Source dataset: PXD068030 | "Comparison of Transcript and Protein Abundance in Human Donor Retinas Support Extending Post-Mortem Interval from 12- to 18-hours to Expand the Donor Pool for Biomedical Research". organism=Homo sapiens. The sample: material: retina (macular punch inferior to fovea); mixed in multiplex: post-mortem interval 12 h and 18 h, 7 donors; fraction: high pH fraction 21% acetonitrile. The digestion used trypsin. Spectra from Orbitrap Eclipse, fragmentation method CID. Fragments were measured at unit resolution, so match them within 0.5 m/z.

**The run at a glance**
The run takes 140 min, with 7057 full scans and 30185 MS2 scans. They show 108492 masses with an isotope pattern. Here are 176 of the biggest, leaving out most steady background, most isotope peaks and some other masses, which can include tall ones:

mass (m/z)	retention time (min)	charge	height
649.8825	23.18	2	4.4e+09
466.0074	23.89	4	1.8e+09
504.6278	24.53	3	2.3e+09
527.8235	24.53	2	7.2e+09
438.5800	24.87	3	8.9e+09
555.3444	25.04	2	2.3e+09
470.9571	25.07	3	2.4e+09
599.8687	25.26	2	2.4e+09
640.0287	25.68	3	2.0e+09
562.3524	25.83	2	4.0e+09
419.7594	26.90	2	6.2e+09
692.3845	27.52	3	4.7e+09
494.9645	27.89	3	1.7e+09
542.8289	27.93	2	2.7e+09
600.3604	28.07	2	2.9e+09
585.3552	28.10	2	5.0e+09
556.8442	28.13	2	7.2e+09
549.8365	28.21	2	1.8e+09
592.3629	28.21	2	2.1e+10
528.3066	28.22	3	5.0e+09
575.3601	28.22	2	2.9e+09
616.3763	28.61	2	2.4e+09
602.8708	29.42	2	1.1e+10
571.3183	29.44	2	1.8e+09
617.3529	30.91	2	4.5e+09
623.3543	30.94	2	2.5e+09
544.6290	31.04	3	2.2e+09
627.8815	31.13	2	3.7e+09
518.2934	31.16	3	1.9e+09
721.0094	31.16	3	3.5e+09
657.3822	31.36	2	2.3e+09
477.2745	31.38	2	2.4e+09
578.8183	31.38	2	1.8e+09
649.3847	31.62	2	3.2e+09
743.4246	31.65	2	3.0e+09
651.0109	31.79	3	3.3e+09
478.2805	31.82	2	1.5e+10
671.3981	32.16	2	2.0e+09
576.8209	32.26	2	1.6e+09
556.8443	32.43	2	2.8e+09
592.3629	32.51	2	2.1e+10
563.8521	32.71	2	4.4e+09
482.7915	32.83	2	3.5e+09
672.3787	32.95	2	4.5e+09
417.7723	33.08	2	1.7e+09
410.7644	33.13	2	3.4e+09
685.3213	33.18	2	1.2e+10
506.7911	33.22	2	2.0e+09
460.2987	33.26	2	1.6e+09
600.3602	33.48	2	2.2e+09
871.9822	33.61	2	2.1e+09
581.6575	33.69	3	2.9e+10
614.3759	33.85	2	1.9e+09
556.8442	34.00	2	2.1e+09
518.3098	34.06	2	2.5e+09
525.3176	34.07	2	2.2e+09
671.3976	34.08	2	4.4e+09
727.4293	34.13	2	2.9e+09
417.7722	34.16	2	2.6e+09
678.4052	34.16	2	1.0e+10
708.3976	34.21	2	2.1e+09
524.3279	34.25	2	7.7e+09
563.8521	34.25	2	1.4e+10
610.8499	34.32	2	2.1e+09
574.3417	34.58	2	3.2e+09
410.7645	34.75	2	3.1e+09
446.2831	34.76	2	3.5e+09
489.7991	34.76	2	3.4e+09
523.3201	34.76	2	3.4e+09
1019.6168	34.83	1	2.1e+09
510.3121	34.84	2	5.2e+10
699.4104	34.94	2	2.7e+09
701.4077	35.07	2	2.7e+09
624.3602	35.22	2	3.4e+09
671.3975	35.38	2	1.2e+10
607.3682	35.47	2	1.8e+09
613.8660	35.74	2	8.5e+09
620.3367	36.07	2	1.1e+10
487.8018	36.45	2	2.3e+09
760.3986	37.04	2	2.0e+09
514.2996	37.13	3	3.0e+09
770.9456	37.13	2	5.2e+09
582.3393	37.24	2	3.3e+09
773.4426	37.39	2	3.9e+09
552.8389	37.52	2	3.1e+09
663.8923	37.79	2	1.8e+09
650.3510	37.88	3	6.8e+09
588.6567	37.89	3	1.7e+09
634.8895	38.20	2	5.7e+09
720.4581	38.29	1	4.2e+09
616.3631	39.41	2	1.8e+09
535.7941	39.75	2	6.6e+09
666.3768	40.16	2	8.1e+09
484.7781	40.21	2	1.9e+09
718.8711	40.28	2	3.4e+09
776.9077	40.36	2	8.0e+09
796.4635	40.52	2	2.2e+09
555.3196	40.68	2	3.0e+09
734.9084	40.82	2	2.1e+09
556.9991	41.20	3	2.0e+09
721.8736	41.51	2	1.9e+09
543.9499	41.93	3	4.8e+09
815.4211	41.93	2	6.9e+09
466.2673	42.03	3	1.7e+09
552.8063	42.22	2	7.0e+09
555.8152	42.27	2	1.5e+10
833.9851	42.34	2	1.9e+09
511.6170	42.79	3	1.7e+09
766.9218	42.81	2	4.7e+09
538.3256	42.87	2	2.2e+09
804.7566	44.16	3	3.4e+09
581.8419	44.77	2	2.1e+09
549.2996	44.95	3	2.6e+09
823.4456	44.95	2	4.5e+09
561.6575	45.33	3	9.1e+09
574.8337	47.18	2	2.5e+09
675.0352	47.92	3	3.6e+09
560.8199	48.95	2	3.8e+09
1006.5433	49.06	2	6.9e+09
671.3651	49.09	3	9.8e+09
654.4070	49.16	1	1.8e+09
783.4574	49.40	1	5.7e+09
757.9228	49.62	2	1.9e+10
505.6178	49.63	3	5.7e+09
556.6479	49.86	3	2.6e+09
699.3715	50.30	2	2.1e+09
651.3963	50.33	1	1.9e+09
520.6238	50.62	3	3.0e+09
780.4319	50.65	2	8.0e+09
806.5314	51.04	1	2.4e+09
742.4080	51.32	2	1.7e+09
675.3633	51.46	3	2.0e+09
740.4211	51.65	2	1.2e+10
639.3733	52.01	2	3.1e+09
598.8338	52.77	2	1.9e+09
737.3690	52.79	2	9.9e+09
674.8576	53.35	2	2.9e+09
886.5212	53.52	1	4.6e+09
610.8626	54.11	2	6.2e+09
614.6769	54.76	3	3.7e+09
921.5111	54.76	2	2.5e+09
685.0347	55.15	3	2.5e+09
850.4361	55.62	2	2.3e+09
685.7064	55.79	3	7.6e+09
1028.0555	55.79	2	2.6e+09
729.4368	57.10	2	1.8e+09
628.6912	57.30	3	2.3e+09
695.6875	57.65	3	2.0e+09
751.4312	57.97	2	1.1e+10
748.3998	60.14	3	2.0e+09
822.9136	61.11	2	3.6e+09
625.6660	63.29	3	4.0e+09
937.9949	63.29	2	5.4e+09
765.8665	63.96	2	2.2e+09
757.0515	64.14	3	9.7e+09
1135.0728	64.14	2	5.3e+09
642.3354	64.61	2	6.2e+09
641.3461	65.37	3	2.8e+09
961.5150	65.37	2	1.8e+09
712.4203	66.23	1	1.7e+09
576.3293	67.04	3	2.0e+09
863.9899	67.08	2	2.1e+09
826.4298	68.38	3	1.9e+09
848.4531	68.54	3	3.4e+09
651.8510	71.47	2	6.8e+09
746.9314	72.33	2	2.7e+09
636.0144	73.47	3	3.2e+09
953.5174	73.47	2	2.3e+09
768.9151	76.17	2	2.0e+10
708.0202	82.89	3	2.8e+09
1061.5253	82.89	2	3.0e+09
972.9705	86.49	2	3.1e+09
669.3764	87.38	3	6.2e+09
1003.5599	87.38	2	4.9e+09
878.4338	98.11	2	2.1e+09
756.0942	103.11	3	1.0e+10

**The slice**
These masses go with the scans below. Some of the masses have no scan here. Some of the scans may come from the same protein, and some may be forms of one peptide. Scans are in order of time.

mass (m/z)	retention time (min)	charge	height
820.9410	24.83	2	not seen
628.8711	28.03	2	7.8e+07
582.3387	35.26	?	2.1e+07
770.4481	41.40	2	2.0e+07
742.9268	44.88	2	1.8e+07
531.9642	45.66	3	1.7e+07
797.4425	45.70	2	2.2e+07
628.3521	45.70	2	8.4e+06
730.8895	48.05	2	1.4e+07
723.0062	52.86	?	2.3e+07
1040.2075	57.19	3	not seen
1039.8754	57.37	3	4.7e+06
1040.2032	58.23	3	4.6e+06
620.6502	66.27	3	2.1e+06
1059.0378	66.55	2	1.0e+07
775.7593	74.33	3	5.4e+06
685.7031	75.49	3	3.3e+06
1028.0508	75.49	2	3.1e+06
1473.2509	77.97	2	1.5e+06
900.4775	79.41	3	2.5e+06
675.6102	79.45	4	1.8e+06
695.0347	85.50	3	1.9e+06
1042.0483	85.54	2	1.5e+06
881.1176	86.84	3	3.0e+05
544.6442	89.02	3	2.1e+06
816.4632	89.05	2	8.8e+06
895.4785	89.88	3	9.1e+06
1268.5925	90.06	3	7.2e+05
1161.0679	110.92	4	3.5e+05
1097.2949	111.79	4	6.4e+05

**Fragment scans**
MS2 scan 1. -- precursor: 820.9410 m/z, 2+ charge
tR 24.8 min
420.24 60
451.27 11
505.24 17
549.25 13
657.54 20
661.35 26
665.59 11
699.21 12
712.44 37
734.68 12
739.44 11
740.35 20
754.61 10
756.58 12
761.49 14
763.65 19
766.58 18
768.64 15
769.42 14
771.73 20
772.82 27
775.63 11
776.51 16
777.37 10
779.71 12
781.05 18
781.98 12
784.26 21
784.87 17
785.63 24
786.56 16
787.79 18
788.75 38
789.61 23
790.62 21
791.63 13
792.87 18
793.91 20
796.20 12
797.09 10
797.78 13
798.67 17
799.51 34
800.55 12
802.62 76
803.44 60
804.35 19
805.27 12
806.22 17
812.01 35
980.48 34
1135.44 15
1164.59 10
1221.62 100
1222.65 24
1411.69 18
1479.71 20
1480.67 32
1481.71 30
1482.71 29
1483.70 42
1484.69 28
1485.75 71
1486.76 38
Annotation:
- y1 +K(+304.21), 451.27
- y7, 980.48
- y9 +PS, 1164.59
- y10 +G, 1221.62
- b1 +(+304.21)-D, 420.24
- b4 +GPS, 661.35
- b5-H2O, 740.35
- precursor-H2O++, 812.01
- y10 isotope, 1222.65
Candidate: (+304.21)-DGPSPNSGSSK(+304.21)
Est. probability: 99%

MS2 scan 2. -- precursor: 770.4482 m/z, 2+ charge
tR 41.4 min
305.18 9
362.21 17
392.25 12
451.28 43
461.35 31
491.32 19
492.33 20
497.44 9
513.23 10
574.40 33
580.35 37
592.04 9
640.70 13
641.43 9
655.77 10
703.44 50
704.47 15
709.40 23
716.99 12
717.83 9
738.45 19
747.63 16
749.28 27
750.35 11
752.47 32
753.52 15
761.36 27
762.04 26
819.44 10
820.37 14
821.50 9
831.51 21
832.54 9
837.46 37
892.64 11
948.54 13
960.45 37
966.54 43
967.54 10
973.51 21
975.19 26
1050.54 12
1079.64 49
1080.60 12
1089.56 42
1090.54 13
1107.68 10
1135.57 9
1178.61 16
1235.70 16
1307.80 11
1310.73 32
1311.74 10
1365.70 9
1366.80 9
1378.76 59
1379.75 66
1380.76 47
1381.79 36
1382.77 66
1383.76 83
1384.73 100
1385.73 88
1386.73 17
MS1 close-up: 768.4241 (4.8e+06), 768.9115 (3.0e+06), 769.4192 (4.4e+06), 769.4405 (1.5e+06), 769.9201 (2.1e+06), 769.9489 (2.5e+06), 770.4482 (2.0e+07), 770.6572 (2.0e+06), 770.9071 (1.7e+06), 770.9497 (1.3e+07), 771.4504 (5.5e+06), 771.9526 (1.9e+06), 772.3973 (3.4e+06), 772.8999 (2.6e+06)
Annotation:
- y1 +K(+304.21), 451.28
- y2 +E, 580.35
- y3 +E, 709.40
- y4 +Q, 837.46
- y5 +E, 966.54
- y6 +L, 1079.64
- y7 +V, 1178.61
- b1 +(+304.21)-G, 362.21
- b2 +V, 461.35
- b3 +L, 574.40
- b4 +E, 703.44
- b5 +Q, 831.51
- b6 +E, 960.45
- b7 +E, 1089.56
- y4-H2O, 819.44
- y5-H2O, 948.54
- precursor-H2O++, 761.36
- b4 isotope, 704.47
- b5 isotope, 832.54
- y5 isotope, 967.54
- y6 isotope, 1080.60
- b7 isotope, 1090.54
Candidate: (+304.21)-GVLEQEEK(+304.21)
Est. probability: 99%

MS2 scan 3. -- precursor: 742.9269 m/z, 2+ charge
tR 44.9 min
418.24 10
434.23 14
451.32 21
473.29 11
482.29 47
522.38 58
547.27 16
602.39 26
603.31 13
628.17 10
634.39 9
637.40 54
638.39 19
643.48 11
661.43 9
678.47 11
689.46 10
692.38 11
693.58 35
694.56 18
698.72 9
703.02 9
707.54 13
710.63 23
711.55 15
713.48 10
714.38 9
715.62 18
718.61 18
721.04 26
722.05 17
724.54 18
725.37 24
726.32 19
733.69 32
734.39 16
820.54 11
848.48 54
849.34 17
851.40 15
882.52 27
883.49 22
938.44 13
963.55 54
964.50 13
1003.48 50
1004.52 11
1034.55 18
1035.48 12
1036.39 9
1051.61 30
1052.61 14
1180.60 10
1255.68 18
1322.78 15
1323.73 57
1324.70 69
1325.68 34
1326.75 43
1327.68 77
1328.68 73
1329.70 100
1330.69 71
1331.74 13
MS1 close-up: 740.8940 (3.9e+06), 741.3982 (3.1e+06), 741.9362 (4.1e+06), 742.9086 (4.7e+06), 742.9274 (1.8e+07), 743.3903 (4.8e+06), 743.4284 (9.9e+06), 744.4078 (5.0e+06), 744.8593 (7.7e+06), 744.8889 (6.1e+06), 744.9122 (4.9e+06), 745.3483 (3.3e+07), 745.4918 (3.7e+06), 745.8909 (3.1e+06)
Annotation:
- y1 +K(+304.21), 451.32
- y2 +A, 522.38
- y3 +D, 637.40
- y5 +VD, 851.40
- y6 +S, 938.44
- y7 +L, 1051.61
- b1 +(+304.21)-E, 434.23
- b2 +L, 547.27
- b3 +S, 634.39
- b5 +VD, 848.48
- b6 +D, 963.55
- b7 +A, 1034.55
- precursor-H2O++, 733.69
- y3 isotope, 638.39
- b5 isotope, 849.34
- b6 isotope, 964.50
- b7 isotope, 1035.48
- y7 isotope, 1052.61
Candidate: (+304.21)-ELSVDDAK(+304.21)
Est. probability: 99%

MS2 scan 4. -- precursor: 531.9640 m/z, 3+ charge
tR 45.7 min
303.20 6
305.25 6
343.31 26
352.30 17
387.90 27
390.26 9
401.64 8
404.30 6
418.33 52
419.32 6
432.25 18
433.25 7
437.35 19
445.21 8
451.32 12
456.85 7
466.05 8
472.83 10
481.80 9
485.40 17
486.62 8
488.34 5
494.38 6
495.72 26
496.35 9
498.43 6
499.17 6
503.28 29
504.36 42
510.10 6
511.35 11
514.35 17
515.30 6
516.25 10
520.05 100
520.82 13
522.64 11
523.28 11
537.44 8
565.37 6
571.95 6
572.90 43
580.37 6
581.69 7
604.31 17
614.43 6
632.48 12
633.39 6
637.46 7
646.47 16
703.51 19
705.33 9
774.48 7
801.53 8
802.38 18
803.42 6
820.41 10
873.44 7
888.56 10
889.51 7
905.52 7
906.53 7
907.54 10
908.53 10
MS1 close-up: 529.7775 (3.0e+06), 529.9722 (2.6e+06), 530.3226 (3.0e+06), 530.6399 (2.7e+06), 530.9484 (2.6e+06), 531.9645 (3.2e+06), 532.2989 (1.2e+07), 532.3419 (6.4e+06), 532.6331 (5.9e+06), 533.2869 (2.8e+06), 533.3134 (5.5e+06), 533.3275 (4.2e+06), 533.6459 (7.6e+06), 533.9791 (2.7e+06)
Annotation:
- y2 +QR, 303.20
- y3 +E, 432.25
- y4 +A, 503.28
- y5 +T, 604.31
- y6 +T, 705.33
- y7 +D, 820.41
- y9++ +AA, 481.80
- b1 +(+304.21)-L, 418.33
- b3 +IT, 632.48
- b4 +A, 703.51
- b5 +A, 774.48
- b7++ +DT, 495.72
- b10++ +TAE, 646.47
- y7-H2O, 802.38
- y8-H2O, 873.44
- b3-H2O, 614.43
- b9-H2O++, 572.90
- a1, 390.26
- b1 isotope, 419.32
- y3 isotope, 433.25
- b3 isotope, 633.39
Candidate: (+304.21)-LITAADTTAEQR
Est. probability: 99%

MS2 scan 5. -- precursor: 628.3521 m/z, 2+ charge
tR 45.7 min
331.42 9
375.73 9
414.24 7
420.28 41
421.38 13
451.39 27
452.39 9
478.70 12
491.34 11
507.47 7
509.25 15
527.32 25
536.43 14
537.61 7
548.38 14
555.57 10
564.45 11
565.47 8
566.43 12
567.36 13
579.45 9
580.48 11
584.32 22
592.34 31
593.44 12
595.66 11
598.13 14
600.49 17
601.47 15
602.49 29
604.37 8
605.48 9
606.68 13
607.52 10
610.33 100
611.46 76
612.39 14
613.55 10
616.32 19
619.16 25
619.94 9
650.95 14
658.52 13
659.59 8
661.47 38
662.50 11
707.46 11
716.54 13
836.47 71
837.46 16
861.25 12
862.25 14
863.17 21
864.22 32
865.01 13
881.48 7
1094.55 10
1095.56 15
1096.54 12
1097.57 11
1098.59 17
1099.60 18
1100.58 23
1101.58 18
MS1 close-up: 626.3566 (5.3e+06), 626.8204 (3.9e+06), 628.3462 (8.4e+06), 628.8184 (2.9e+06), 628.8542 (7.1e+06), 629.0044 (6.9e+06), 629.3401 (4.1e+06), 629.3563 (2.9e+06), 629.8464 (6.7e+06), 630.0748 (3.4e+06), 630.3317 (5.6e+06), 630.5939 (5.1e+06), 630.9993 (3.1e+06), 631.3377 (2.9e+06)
Annotation:
- y8, 836.47
- b1 +(+304.21)-N(+0.98), 420.28
- b2 +A, 491.34
- b3 +G, 548.38
- b6 +YAV, 881.48
- b1 isotope, 421.38
- y8 isotope, 837.46
Candidate: (+304.21)-N(+0.98)AGYAVSLR
Est. probability: 90%

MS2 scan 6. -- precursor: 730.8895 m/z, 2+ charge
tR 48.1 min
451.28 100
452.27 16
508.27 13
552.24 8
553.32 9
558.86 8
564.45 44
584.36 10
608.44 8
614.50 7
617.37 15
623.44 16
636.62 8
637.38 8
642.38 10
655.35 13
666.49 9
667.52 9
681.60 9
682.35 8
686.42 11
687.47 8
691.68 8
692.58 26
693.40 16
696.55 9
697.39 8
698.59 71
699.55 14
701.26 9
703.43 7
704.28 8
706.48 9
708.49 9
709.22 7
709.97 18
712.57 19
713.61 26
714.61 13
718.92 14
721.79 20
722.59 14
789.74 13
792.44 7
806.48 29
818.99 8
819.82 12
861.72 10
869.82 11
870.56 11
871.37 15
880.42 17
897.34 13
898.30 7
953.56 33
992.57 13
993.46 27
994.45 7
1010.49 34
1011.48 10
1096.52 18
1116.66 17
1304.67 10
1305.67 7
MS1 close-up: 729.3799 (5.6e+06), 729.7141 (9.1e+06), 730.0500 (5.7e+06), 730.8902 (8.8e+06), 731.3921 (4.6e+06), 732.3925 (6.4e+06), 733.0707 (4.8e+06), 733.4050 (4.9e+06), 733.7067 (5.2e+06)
Annotation:
- y1 +K(+304.21), 451.28
- y2 +L, 564.45
- y3 +Q, 692.58
- y4 +N, 806.48
- y5 +F, 953.56
- y6 +Y, 1116.66
- y6++, 558.86
- y7++ +E, 623.44
- b4, 508.27
- b5 +F, 655.35
- b7 +NQ, 897.34
- b8 +L, 1010.49
- y7-H2O++, 614.50
- b7-NH3, 880.42
- b8-H2O, 992.57
- b8-NH3, 993.46
- precursor-H2O++, 721.79
- y1 isotope, 452.27
- b7 isotope, 898.30
- b8-NH3 isotope, 994.45
- b8 isotope, 1011.48
Candidate: NTEYFNQLK(+304.21)
Est. probability: 99%

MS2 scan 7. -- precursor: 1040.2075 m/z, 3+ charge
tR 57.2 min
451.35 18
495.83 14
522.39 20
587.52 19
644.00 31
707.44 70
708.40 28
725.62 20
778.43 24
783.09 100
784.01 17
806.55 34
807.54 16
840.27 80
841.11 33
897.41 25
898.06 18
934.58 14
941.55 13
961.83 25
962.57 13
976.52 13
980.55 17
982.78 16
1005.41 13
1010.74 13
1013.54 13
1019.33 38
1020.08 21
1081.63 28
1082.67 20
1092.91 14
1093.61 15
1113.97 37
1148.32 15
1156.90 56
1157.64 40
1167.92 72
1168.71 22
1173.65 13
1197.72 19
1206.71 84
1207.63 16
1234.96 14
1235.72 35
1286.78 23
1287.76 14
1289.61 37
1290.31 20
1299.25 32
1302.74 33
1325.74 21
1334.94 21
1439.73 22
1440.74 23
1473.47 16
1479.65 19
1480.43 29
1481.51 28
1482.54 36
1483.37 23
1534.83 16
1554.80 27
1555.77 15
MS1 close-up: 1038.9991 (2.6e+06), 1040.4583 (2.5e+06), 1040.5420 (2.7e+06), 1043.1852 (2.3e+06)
Annotation:
- y1 +K(+304.21), 451.35
- y2 +A, 522.39
- y4 +GQ, 707.44
- y5 +V, 806.55
- y6 +Q, 934.58
- y7 +F, 1081.63
- y9 +ED, 1325.74
- y10 +N, 1439.73
- y11 +N(+0.98), 1554.80
- y19++, 1235.72
- b6++, 495.83
- b11++, 783.09
- b12++ +N(+0.98), 840.27
- b13++ +N, 897.41
- b15++ +ED, 1019.33
- b16++ +F, 1092.91
- b17++ +Q, 1156.90
- b18++ +V, 1206.71
- b20++ +GQ, 1299.25
- b21++ +A, 1334.94
- b15-H2O++, 1010.74
- b18-H2O++, 1197.72
- b20-H2O++, 1290.31
- y4 isotope, 708.40
- y5 isotope, 807.54
- y7 isotope, 1082.67
- y10 isotope, 1440.74
- y11 isotope, 1555.77
Candidate: (+304.21)-TSRPEN(+0.98)AIIYNN(+0.98)NEDFQVGQAK(+304.21)
Est. probability: 30%
Competing matches: (+304.21)-TSRPENAIIYN(+0.98)N(+0.98)NEDFQVGQAK(+304.21) (20%); (+304.21)-TSRPEN(+0.98)AIIYNNN(+0.98)EDFQVGQAK(+304.21) (20%); (+304.21)-TSRPENAIIYN(+0.98)NN(+0.98)EDFQVGQAK(+304.21) (15%)

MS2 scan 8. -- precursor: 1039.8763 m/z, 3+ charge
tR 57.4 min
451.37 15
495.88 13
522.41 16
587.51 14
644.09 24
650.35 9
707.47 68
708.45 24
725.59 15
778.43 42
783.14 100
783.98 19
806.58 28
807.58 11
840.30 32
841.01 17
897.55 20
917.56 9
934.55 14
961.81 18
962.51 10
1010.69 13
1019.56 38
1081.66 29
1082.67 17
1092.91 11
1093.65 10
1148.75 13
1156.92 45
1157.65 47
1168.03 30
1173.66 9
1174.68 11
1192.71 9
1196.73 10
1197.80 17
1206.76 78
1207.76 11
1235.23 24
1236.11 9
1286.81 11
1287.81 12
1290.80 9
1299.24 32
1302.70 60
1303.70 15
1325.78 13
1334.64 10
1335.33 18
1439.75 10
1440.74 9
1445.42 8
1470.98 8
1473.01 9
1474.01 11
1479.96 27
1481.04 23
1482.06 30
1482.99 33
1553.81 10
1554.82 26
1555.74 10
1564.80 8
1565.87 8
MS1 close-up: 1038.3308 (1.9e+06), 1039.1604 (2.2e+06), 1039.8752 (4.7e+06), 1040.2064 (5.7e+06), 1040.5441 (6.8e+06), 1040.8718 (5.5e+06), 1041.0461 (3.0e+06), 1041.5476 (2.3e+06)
Annotation:
- y1 +K(+304.21), 451.37
- y2 +A, 522.41
- y3 +Q, 650.35
- y4 +G, 707.47
- y5 +V, 806.58
- y6 +Q, 934.55
- y7 +F, 1081.66
- y8 +D, 1196.73
- y9 +E, 1325.78
- y10 +N, 1439.75
- y11 +N, 1553.81
- b6++, 495.88
- b8 +AI, 1174.68
- b9 +I, 1287.81
- b11 +YN, 1564.80
- b11++, 783.14
- b12++ +N, 840.30
- b14++ +NE, 961.81
- b16++ +DF, 1092.91
- b17++ +Q, 1156.92
- b21++, 1334.64
- y6-NH3, 917.56
- b8-NH3, 1157.65
- a6, 962.51
- y4 isotope, 708.45
- y5 isotope, 807.58
- y7 isotope, 1082.67
- y10 isotope, 1440.74
- b11 isotope, 1565.87
Candidate: (+304.21)-TSRPEN(+0.98)AIIYNNNEDFQVGQAK(+304.21)
Est. probability: 70%
Competing matches: (+304.21)-TSRPENAIIYN(+0.98)NNEDFQVGQAK(+304.21) (20%)

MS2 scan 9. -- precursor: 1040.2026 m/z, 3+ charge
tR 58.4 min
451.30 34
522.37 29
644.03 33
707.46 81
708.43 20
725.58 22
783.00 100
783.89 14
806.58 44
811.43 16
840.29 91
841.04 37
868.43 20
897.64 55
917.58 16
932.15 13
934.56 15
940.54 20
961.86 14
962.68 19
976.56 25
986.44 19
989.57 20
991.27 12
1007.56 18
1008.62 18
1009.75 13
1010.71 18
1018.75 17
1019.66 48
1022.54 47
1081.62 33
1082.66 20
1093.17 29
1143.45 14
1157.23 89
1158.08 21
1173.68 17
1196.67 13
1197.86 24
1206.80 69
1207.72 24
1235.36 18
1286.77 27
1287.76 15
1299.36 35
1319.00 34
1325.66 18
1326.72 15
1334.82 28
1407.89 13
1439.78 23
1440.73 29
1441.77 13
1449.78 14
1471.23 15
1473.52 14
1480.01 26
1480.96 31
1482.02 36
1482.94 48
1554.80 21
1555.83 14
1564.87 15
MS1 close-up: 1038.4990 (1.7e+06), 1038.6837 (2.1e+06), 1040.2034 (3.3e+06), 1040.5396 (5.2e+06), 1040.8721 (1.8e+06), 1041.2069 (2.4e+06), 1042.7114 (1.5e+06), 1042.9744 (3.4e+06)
Annotation:
- y1 +K(+304.21), 451.30
- y2 +A, 522.37
- y4 +GQ, 707.46
- y5 +V, 806.58
- y6 +Q, 934.56
- y7 +F, 1081.62
- y8 +D, 1196.67
- y10 +NE, 1439.78
- y11 +N(+0.98), 1554.80
- b6, 989.57
- b8 +AI, 1173.68
- b9 +I, 1286.77
- b9++, 644.03
- b10 +Y, 1449.78
- b10++, 725.58
- b11 +N(+0.98), 1564.87
- b11++, 783.00
- b12++ +N(+0.98), 840.29
- b13++ +N, 897.64
- b14++ +E, 961.86
- b15++ +D, 1019.66
- b16++ +F, 1093.17
- b17++ +Q, 1157.23
- b18++ +V, 1206.80
- b19++ +G, 1235.36
- b20++ +Q, 1299.36
- b21++ +A, 1334.82
- b15-H2O++, 1010.71
- y9 or b21-H2O++, 1325.66
- y4 isotope, 708.43
- y7 isotope, 1082.66
- b9 isotope, 1287.76
- y11 isotope, 1555.83
Candidate: (+304.21)-TSRPENAIIYN(+0.98)N(+0.98)NEDFQVGQAK(+304.21)
Est. probability: 50%
Competing matches: (+304.21)-TSRPENAIIYN(+0.98)NN(+0.98)EDFQVGQAK(+304.21) (40%)

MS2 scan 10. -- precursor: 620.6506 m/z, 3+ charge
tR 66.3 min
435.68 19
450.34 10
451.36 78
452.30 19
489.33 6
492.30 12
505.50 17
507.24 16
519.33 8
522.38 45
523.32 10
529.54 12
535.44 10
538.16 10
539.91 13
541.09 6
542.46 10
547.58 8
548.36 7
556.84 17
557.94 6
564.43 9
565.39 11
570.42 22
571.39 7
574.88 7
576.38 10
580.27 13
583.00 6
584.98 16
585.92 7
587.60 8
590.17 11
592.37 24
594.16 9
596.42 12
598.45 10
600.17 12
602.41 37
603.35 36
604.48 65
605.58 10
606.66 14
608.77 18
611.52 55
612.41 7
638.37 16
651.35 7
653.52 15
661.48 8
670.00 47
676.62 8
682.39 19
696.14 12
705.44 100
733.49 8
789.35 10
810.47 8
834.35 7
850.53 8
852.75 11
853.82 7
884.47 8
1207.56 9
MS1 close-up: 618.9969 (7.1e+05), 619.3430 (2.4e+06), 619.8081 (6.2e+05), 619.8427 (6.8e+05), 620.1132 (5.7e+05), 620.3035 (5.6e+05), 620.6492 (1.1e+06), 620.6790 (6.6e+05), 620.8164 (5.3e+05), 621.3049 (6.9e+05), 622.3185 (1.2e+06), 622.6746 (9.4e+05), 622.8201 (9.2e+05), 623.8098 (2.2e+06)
Annotation:
- y1 +K(+304.21), 451.36
- y2 +A, 522.38
- y3 +M, 653.52
- b4, 834.35
- b6++ +DE, 539.91
- b7 +E, 1207.56
- b7++, 604.48
- b8++ +M, 670.00
- b9++ +A, 705.44
- y1 isotope, 452.30
- y2 isotope, 523.32
Candidate: (+304.21)-DLDWDEEMAK(+304.21)
Est. probability: 90%

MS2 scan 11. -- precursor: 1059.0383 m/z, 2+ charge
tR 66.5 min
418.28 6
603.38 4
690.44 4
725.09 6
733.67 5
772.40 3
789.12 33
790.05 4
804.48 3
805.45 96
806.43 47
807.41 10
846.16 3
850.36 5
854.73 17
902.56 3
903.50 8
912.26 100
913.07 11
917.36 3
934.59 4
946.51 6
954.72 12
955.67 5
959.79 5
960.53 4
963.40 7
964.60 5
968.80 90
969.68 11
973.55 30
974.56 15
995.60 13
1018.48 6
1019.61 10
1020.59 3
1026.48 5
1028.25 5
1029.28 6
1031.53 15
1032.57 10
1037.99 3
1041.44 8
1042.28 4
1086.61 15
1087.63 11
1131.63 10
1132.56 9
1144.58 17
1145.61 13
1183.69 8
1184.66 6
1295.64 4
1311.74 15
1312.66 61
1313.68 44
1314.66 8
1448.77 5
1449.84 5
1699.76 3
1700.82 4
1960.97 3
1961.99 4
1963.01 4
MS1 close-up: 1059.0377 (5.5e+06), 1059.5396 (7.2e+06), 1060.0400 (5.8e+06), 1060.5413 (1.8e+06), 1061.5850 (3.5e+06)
Annotation:
- y7, 934.59
- y9 +PL, 1144.58
- y11 +PA, 1312.66
- y15, 1699.76
- y15++, 850.36
- b1 +(+304.21)-L, 418.28
- b3 +GQ, 603.38
- b4 +S, 690.44
- b5 +D, 805.45
- b6 +P, 902.56
- b7 +A, 973.55
- b9 +PL, 1183.69
- b10 +Q, 1311.74
- b11 +H, 1448.77
- b12++ +Q, 789.12
- b13++ +M, 854.73
- b14++ +D, 912.26
- b15++ +I, 968.80
- y7-NH3, 917.36
- y11-NH3, 1295.64
- b7 isotope, 974.56
- y9 isotope, 1145.61
- b9 isotope, 1184.66
- y11 isotope, 1313.68
- b11 isotope, 1449.84
Candidate: (+304.21)-LGQSDPAPLQHQMDIY
Est. probability: 99%

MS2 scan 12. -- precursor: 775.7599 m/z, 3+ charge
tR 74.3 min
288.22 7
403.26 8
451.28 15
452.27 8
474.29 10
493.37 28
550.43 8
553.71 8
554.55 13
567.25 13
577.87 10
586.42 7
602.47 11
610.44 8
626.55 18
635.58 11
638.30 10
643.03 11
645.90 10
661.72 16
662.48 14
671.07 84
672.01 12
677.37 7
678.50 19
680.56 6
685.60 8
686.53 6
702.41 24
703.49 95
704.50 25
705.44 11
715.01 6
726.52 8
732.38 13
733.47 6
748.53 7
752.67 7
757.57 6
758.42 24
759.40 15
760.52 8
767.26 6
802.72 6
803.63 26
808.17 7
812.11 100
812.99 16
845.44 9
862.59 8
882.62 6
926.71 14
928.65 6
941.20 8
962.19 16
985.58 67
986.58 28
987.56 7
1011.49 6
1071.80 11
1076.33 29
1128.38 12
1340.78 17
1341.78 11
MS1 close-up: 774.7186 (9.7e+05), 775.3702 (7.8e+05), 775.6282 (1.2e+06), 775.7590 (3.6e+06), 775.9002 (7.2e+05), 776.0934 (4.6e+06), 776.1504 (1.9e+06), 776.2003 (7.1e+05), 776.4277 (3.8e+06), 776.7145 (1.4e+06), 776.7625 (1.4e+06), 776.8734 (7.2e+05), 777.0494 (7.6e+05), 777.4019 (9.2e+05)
Annotation:
- y2 +IR, 288.22
- y3 +N(+0.98), 403.26
- y4 +A, 474.29
- y6 +DI, 702.41
- y9 +PSV, 985.58
- y9++, 493.37
- y11++ +DA, 586.42
- y13++ +QE, 715.01
- y15++ +PP, 812.11
- y16++ +T, 862.59
- b3 +(+304.21)-ILA, 602.47
- b4 +T, 703.49
- b9++, 635.58
- b10 +A, 1340.78
- b10++, 671.07
- b15++, 926.71
- b16++ +A, 962.19
- b18++ +N(+0.98)I, 1076.33
- b9-H2O++, 626.55
- b13-H2O++ or y15-NH3++, 803.63
- b4 isotope, 704.50
- y9 isotope, 986.58
- b10 isotope, 1341.78
Candidate: (+304.21)-ILATPPQEDAPSVDIAN(+0.98)IR
Est. probability: 95%

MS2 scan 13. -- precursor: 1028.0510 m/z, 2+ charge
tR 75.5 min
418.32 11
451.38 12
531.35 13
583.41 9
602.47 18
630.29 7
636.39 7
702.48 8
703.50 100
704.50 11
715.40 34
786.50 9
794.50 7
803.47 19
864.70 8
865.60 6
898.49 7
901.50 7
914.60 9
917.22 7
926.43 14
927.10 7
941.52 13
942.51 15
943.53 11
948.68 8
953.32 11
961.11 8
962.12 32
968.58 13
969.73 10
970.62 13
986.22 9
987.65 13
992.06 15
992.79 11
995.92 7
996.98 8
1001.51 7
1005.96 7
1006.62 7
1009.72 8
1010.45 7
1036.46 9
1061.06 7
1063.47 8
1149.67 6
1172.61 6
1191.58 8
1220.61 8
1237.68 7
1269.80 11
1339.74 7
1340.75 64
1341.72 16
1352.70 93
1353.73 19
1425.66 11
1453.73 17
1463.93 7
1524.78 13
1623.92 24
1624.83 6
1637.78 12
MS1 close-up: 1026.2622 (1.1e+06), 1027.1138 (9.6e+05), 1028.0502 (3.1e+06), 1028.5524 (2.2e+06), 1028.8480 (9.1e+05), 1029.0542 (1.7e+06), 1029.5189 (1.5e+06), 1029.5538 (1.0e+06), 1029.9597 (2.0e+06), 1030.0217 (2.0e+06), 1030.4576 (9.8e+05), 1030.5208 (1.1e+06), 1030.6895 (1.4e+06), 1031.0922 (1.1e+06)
Against scan 12, this peptide measures about 270.17 Da lighter. Shared peaks include that scan's b3, b4 and b10. Moved by the same mass: scan 12's y9 to 715.40 (y7 here).
Annotation:
- y7, 715.40
- y8 +A, 786.50
- y9 +D, 901.50
- y13, 1352.70
- y14 +T, 1453.73
- y15 +A, 1524.78
- y16 +L, 1637.78
- b1 +(+304.21)-I, 418.32
- b3 +LA, 602.47
- b4 +T, 703.50
- b9, 1269.80
- b10 +A, 1340.75
- b13 +PSV, 1623.92
- y12-H2O, 1237.68
- y5 or b2, 531.35
- b4 isotope, 704.50
- b10 isotope, 1341.72
- y13 isotope, 1353.73
- b13 isotope, 1624.83
Candidate: (+304.21)-ILATPPQEDAPSVDIAN
Est. probability: 99%

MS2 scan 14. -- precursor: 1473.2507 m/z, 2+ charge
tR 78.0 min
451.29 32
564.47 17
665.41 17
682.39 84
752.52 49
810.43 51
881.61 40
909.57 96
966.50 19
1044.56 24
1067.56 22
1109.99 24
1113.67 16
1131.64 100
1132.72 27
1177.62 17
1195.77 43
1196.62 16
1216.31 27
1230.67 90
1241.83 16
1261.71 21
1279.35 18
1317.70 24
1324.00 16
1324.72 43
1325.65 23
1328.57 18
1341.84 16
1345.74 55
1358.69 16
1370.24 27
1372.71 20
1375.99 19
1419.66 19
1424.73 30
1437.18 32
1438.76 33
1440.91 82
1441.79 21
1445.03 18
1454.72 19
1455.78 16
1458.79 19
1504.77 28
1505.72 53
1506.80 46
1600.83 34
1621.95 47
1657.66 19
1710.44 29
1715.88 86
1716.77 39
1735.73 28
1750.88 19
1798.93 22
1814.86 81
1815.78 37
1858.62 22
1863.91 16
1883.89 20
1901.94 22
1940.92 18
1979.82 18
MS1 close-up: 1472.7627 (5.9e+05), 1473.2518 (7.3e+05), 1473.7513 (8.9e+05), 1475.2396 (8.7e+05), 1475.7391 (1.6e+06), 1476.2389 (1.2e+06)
Annotation:
- y1 +K(+304.21), 451.29
- y2 +L, 564.47
- y3 +T, 665.41
- y4 +S, 752.52
- y5 +E, 881.61
- y6 +Y, 1044.56
- y7 +S, 1131.64
- y8 +V, 1230.67
- y9 +D, 1345.74
- y11 +FE, 1621.95
- y12 +E, 1750.88
- b3 +(+304.21)-VYD, 682.39
- b4 +Q, 810.43
- b5 +V, 909.57
- b6 +G, 966.50
- b7 +T, 1067.56
- b8 +Q, 1195.77
- b9 +E, 1324.72
- b11 +FE, 1600.83
- b12 +D, 1715.88
- b13 +V, 1814.86
- b14 +S, 1901.94
- y7-H2O, 1113.67
- b8-H2O, 1177.62
- b10-NH3, 1454.72
- b14-H2O, 1883.89
- b8 isotope, 1196.62
- b9 isotope, 1325.65
- b10-NH3 isotope, 1455.78
- b12 isotope, 1716.77
- b13 isotope, 1815.78
Candidate: (+304.21)-VYDQVGTQEFEDVSYESTLK(+304.21)
Est. probability: 99%

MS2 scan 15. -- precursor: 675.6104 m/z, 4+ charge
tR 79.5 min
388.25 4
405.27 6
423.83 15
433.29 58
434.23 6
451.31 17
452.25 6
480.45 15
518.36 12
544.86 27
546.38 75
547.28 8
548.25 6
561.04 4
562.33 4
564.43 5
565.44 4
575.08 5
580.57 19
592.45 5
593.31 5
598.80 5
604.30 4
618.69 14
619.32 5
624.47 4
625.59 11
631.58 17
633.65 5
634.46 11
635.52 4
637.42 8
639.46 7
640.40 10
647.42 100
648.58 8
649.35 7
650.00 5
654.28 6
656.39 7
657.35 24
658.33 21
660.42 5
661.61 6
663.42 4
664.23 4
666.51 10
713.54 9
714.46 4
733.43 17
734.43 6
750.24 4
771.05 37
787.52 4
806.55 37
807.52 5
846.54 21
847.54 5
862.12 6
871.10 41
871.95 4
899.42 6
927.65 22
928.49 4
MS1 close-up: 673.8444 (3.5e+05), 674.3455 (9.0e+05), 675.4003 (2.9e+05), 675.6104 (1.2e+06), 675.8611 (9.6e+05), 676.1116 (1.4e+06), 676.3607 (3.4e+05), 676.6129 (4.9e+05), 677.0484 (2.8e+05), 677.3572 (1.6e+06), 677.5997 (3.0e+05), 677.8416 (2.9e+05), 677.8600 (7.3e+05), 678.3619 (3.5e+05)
Annotation:
- y10++, 592.45
- y11+++ +N, 433.29
- y12++ +Q, 713.54
- y13++ +D, 771.05
- y14++ +A, 806.55
- y15++ +E, 871.10
- y16++ +L, 927.65
- b3 +(+304.21)-LTD, 634.46
- b4 +V, 733.43
- b5 +I, 846.54
- b6++ +L, 480.45
- y11-H2O++, 640.40
- b3 isotope, 635.52
- b4 isotope, 734.43
- b5 isotope, 847.54
Candidate: (+304.21)-LTDVILEADQNDSQSLELVHR
Est. probability: 90%

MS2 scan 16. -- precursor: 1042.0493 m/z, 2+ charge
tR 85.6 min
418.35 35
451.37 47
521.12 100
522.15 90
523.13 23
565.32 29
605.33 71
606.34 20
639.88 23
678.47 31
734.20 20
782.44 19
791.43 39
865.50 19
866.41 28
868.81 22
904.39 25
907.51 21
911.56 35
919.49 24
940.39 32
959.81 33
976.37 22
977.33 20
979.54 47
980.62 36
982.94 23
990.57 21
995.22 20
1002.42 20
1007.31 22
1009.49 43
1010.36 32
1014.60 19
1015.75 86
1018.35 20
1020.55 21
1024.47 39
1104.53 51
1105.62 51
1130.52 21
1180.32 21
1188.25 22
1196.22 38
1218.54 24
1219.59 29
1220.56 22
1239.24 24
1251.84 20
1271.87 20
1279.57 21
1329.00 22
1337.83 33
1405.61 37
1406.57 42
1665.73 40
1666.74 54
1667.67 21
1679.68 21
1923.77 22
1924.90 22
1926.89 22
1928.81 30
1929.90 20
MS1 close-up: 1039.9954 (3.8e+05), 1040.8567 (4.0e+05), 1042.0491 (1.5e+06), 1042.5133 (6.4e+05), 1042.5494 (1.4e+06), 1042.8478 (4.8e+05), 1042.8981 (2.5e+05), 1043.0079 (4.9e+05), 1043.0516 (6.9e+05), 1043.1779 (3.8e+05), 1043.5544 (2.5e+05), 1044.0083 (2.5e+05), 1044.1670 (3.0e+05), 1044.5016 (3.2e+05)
Annotation:
- y8, 904.39
- y10 +AE, 1104.53
- y11 +D, 1219.59
- y13 +GE, 1405.61
- y15 +FL, 1665.73
- b1 +(+304.21)-I, 418.35
- b2 +F, 565.32
- b3 +L, 678.47
- b6 +GED, 979.54
- b6 isotope, 980.62
- y11 isotope, 1220.56
Candidate: (+304.21)-IFLGEDAEEEIGTLSR
Est. probability: 90%

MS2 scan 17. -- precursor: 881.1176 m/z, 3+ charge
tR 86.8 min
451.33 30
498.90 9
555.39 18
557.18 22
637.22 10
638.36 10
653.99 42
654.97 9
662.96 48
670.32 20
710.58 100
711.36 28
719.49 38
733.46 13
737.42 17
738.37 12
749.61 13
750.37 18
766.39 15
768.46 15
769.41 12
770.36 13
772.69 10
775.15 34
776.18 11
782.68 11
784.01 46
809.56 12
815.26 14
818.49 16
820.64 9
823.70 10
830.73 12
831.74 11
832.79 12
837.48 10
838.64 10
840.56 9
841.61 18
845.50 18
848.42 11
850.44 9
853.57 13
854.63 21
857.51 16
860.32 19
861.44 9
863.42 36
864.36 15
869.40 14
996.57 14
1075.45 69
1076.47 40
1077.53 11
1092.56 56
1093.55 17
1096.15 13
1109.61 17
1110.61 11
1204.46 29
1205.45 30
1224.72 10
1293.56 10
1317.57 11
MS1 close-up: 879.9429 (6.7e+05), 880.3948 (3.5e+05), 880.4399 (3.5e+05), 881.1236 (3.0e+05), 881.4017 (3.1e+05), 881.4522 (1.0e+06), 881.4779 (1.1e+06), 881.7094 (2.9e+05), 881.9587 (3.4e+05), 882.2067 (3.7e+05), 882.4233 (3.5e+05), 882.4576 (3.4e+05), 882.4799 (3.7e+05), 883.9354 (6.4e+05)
Annotation:
- y6, 750.37
- y9 +PVE, 1075.45
- y10 +E, 1204.46
- y11 +L, 1317.57
- b4, 770.36
- b6 +IL, 996.57
- b7 +I, 1109.61
- b9++ +NT, 662.96
- b10++ +L, 719.49
- b11++ +E, 784.01
- b12++ +P, 832.79
- b7-NH3, 1092.56
- b11-H2O++, 775.15
- y14++ or b12-H2O++, 823.70
- y9 isotope, 1076.47
- b7-NH3 isotope, 1093.55
- b7 isotope, 1110.61
Candidate: (+304.21)-SNTYILINTLEPVEEDAEMR
Est. probability: 90%

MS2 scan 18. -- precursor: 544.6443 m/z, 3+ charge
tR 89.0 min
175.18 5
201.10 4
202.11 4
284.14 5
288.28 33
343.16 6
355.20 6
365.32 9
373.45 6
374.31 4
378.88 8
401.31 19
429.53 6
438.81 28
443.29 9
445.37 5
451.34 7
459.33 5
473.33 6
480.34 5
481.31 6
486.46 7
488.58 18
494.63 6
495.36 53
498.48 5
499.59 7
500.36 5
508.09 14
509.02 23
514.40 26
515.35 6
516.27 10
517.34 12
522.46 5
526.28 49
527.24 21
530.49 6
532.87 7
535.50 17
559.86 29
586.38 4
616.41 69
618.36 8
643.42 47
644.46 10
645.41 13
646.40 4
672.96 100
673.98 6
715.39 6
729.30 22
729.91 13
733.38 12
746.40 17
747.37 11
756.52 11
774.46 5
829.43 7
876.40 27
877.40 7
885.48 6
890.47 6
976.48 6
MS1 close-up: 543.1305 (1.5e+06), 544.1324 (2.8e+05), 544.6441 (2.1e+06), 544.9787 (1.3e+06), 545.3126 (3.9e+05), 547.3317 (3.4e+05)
Annotation:
- y1 +R, 175.18
- y2 +L, 288.28
- y3 +L, 401.31
- y4 +I, 514.40
- y5 +E, 643.42
- y6 +I, 756.52
- y6++, 378.88
- y7 +E, 885.48
- y7++, 443.29
- y8++ +E, 508.09
- b2 +(+304.21)-DP, 517.34
- b3 +T, 618.36
- b5 +EE, 876.40
- b5++, 438.81
- b6++ +I, 495.36
- b7++ +E, 559.86
- b8++ +I, 616.41
- b9++ +L, 672.96
- b4-H2O or b10++, 729.30
- y4 isotope, 515.35
- y5 isotope, 644.46
- b5 isotope, 877.40
Candidate: (+304.21)-DPTEEIEILLR
Est. probability: 99%

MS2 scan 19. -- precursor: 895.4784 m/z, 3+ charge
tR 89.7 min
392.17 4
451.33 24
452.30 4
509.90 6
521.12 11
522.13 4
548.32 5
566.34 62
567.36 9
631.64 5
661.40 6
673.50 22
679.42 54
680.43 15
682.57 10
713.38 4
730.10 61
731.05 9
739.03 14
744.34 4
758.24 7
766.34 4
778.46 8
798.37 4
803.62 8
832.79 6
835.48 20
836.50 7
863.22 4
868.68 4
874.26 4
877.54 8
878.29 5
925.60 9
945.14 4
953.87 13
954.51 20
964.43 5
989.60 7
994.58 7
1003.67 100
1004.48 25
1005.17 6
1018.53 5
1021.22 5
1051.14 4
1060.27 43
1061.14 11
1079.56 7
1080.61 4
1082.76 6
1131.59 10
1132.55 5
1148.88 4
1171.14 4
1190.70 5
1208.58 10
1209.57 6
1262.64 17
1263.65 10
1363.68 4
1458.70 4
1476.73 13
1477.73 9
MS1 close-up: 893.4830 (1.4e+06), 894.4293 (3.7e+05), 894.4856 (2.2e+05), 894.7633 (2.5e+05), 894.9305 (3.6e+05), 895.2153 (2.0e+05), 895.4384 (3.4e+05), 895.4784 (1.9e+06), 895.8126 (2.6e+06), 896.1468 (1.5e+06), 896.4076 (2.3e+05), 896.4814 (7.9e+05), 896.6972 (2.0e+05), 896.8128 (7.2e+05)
Annotation:
- y1 +K(+304.21), 451.33
- y2 +D, 566.34
- y3 +L, 679.42
- y4 +V, 778.46
- y5 +G, 835.48
- y6 +E, 964.43
- y7 +D, 1079.56
- y8 +E, 1208.58
- b1 +(+304.21)-S, 392.17
- b7, 1018.53
- b8 +L, 1131.59
- b9 +M, 1262.64
- b10 +T, 1363.68
- b10++, 682.57
- b11 +I, 1476.73
- b11++, 739.03
- b12++ +E, 803.62
- b14++ +DE, 925.60
- b16++ +GV, 1003.67
- b17++ +L, 1060.27
- y2-H2O, 548.32
- y15-H2O++, 989.60
- b10-H2O++, 673.50
- b11-H2O++, 730.10
- b16-H2O++, 994.58
- b17-H2O++, 1051.14
- b15++ or y14-H2O++, 953.87
- y1 isotope, 452.30
- y2 isotope, 567.36
- y3 isotope, 680.43
- y5 isotope, 836.50
- y7 isotope, 1080.61
- b8 isotope, 1132.55
- y8 isotope, 1209.57
- b9 isotope, 1263.65
- b11 isotope, 1477.73
Candidate: (+304.21)-SPLSAEELMTIEDEGVLDK(+304.21)
Est. probability: 99%

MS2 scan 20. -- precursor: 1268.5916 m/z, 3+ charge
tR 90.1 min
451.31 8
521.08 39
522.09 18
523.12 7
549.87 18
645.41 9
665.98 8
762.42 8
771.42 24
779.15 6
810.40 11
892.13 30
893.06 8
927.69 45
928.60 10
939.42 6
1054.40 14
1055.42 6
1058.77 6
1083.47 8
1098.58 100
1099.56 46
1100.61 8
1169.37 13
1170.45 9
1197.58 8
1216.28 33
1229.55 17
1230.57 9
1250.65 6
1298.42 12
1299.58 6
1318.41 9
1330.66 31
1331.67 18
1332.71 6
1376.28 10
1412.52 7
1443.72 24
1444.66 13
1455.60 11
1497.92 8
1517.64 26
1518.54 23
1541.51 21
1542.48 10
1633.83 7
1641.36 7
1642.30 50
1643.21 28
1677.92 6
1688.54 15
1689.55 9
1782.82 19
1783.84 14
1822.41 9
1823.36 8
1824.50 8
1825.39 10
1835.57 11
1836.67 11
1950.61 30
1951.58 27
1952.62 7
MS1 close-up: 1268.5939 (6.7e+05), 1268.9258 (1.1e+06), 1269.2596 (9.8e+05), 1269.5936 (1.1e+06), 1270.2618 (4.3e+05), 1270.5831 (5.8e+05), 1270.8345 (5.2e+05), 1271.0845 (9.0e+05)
Annotation:
- y1 +K(+304.21), 451.31
- y3 +GH, 645.41
- y7, 1098.58
- y7++, 549.87
- y8 +M, 1229.55
- y9 +T, 1330.66
- y9++, 665.98
- y10 +I, 1443.72
- y11++ +I, 779.15
- y13 +PE, 1782.82
- y13++, 892.13
- y14++ +A, 927.69
- y16++ +FD, 1058.77
- y20++, 1318.41
- y23++ +EDD, 1497.92
- b5, 810.40
- b6 +E, 939.42
- b7 +D, 1054.40
- b8 +D, 1169.37
- b9 +E, 1298.42
- b10 +N, 1412.52
- b11 +E, 1541.51
- b11++, 771.42
- b12 +F, 1688.54
- b13 +F, 1835.57
- b14 +D, 1950.61
- b7 isotope, 1055.42
- y7 isotope, 1099.56
- b8 isotope, 1170.45
- y8 isotope, 1230.57
- b9 isotope, 1299.58
- y9 isotope, 1331.67
- y10 isotope, 1444.66
- b11 isotope, 1542.48
- b12 isotope, 1689.55
- y13 isotope, 1783.84
- b13 isotope, 1836.67
- b14 isotope, 1951.58
Candidate: (+304.21)-GDMSDEDDENEFFDAPEIITMPENLGHK(+304.21)
Est. probability: 99%

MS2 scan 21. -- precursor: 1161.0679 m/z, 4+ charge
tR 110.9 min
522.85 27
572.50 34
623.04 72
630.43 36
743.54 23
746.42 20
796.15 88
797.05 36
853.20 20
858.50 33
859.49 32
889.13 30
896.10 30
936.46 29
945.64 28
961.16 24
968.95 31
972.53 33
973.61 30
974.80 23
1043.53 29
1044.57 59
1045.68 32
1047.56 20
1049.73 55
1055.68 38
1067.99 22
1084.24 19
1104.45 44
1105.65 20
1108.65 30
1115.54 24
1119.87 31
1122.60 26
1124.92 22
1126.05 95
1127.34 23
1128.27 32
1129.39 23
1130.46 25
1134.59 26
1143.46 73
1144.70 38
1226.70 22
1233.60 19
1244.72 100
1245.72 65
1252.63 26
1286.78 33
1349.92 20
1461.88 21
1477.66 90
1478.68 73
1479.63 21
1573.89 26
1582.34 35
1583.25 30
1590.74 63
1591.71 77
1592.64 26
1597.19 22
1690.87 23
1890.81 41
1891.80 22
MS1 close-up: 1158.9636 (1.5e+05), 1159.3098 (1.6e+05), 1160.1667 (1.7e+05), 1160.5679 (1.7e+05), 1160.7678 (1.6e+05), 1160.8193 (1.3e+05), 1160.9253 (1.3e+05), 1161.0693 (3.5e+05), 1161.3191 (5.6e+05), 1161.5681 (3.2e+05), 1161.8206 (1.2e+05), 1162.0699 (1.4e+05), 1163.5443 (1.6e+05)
Annotation:
- y9, 1047.56
- y19++, 1126.05
- y28++, 1591.71
- y29+++ +Q, 1104.45
- b6, 1130.46
- b13++, 945.64
- b17++, 1115.54
Candidate: (+304.21)-FIEC(+57.02)YIAEQNMVSIAVGC(+57.02)ATRN(+0.98)RTVPFC(+57.02)STFAAFFTR via the M+1 peak
Est. probability: 20%
Competing matches: (+304.21)-FIEC(+57.02)YIAEQN(+0.98)MVSIAVGC(+57.02)ATRNRTVPFC(+57.02)STFAAFFTR via the M+1 peak (15%)

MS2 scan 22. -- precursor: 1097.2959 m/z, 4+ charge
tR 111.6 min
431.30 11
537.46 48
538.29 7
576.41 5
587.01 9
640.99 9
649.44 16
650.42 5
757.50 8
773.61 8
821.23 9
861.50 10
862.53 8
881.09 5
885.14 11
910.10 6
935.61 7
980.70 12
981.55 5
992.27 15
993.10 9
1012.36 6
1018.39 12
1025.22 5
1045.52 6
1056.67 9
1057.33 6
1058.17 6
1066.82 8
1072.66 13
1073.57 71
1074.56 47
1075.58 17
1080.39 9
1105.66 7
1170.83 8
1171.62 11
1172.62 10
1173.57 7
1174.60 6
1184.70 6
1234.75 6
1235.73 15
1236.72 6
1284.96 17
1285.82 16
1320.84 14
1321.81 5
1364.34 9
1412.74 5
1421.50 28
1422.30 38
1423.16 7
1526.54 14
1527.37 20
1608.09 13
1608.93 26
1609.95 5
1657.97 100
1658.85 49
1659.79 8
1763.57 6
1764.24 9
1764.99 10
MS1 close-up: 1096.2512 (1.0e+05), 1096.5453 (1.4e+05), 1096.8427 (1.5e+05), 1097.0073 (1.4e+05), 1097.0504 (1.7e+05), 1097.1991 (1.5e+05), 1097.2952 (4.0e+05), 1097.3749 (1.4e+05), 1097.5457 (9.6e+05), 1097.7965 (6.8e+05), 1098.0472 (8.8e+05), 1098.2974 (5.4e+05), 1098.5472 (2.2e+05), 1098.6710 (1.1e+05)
Annotation:
- y3 +PTK(+304.21), 649.44
- y5 +PD, 861.50
- y5++, 431.30
- y7 +PD, 1073.57
- y7++, 537.46
- y8++ +V, 587.01
- y11++ +PLY, 773.61
- y14++ +ASD, 910.10
- y17++ +LEV, 1080.39
- b7++, 576.41
- b8++ +E, 640.99
- b11++ +TMQ, 821.23
- b12++ +Q, 885.14
- b13++ +T, 935.61
- b14++ +I, 992.27
- b17++ +EDL, 1170.83
- b19++ +EV, 1284.96
- b22++ +ASD, 1421.50
- b24++ +PL, 1526.54
- b25++ +Y, 1608.09
- b28++ +VPD, 1763.57
- b15++ or y7-NH3, 1056.67
- y3 isotope, 650.42
- y7 isotope, 1074.56
Candidate: (+304.21)-REMDSDIETMQQTIEDLEVASDPLYVPDPDPTK(+304.21)
Est. probability: 99%

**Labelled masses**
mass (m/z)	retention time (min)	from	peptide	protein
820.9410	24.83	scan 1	(+304.21)-DGPSPNSGSSK(+304.21)	RYR2
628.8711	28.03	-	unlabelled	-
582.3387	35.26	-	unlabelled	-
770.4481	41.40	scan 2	(+304.21)-GVLEQEEK(+304.21)	CLGN
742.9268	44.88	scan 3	(+304.21)-ELSVDDAK(+304.21)	RYR2
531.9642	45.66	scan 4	(+304.21)-LITAADTTAEQR	DMAP1
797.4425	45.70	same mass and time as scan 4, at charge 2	(+304.21)-LITAADTTAEQR	DMAP1
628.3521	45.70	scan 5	(+304.21)-N(+0.98)AGYAVSLR	SYNJ2BP
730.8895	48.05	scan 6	NTEYFNQLK(+304.21)	NT5C3A
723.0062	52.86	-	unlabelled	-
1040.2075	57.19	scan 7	(+304.21)-TSRPEN(+0.98)AIIYNN(+0.98)NEDFQVGQAK(+304.21) (site uncertain)	TKT
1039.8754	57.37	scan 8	(+304.21)-TSRPEN(+0.98)AIIYNNNEDFQVGQAK(+304.21) (site uncertain)	TKT
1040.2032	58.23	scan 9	(+304.21)-TSRPENAIIYN(+0.98)N(+0.98)NEDFQVGQAK(+304.21) (site uncertain)	TKT
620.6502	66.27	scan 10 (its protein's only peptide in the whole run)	(+304.21)-DLDWDEEMAK(+304.21)	ACSS3 (rests on one peptide)
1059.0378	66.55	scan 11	(+304.21)-LGQSDPAPLQHQMDIY	TKT
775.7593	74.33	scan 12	(+304.21)-ILATPPQEDAPSVDIAN(+0.98)IR	TKT
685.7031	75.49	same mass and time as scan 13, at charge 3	(+304.21)-ILATPPQEDAPSVDIAN	TKT
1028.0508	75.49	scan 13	(+304.21)-ILATPPQEDAPSVDIAN	TKT
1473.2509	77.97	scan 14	(+304.21)-VYDQVGTQEFEDVSYESTLK(+304.21)	THOP1
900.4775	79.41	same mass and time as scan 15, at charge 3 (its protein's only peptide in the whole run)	(+304.21)-LTDVILEADQNDSQSLELVHR	ITPK1 (rests on one peptide)
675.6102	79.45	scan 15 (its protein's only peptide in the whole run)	(+304.21)-LTDVILEADQNDSQSLELVHR	ITPK1 (rests on one peptide)
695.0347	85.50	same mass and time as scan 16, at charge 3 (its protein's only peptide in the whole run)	(+304.21)-IFLGEDAEEEIGTLSR	RBL2 (rests on one peptide)
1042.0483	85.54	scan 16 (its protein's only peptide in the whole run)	(+304.21)-IFLGEDAEEEIGTLSR	RBL2 (rests on one peptide)
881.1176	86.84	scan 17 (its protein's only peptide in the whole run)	(+304.21)-SNTYILINTLEPVEEDAEMR	NSMCE3 (rests on one peptide)
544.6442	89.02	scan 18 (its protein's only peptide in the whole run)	(+304.21)-DPTEEIEILLR	RPS6KA3 (rests on one peptide)
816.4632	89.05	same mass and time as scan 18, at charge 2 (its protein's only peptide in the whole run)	(+304.21)-DPTEEIEILLR	RPS6KA3 (rests on one peptide)
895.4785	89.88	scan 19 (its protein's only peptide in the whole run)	(+304.21)-SPLSAEELMTIEDEGVLDK(+304.21)	SMTN (rests on one peptide)
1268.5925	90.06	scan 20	(+304.21)-GDMSDEDDENEFFDAPEIITMPENLGHK(+304.21)	OSBP
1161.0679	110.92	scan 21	(+304.21)-FIEC(+57.02)YIAEQNMVSIAVGC(+57.02)ATRN(+0.98)RTVPFC(+57.02)STFAAFFTR via the M+1 peak (only a guess)	TKT, if the peptide is right
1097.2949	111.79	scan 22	(+304.21)-REMDSDIETMQQTIEDLEVASDPLYVPDPDPTK(+304.21)	APPL1

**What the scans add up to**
- Scans 1 and 3: 2 peptides of Ryanodine receptor 2 (RYR2, Q92736). These scans cover residues 1867-1874 and 2360-2370 of its 4967 residues.
- Scans 7, 8, 9, 11, 12 and 13: 4 peptides of Transketolase (TKT, P29401). These scans cover residues 187-202, 284-302 and 472-493 of its 623 residues. Scan 21 may belong here too.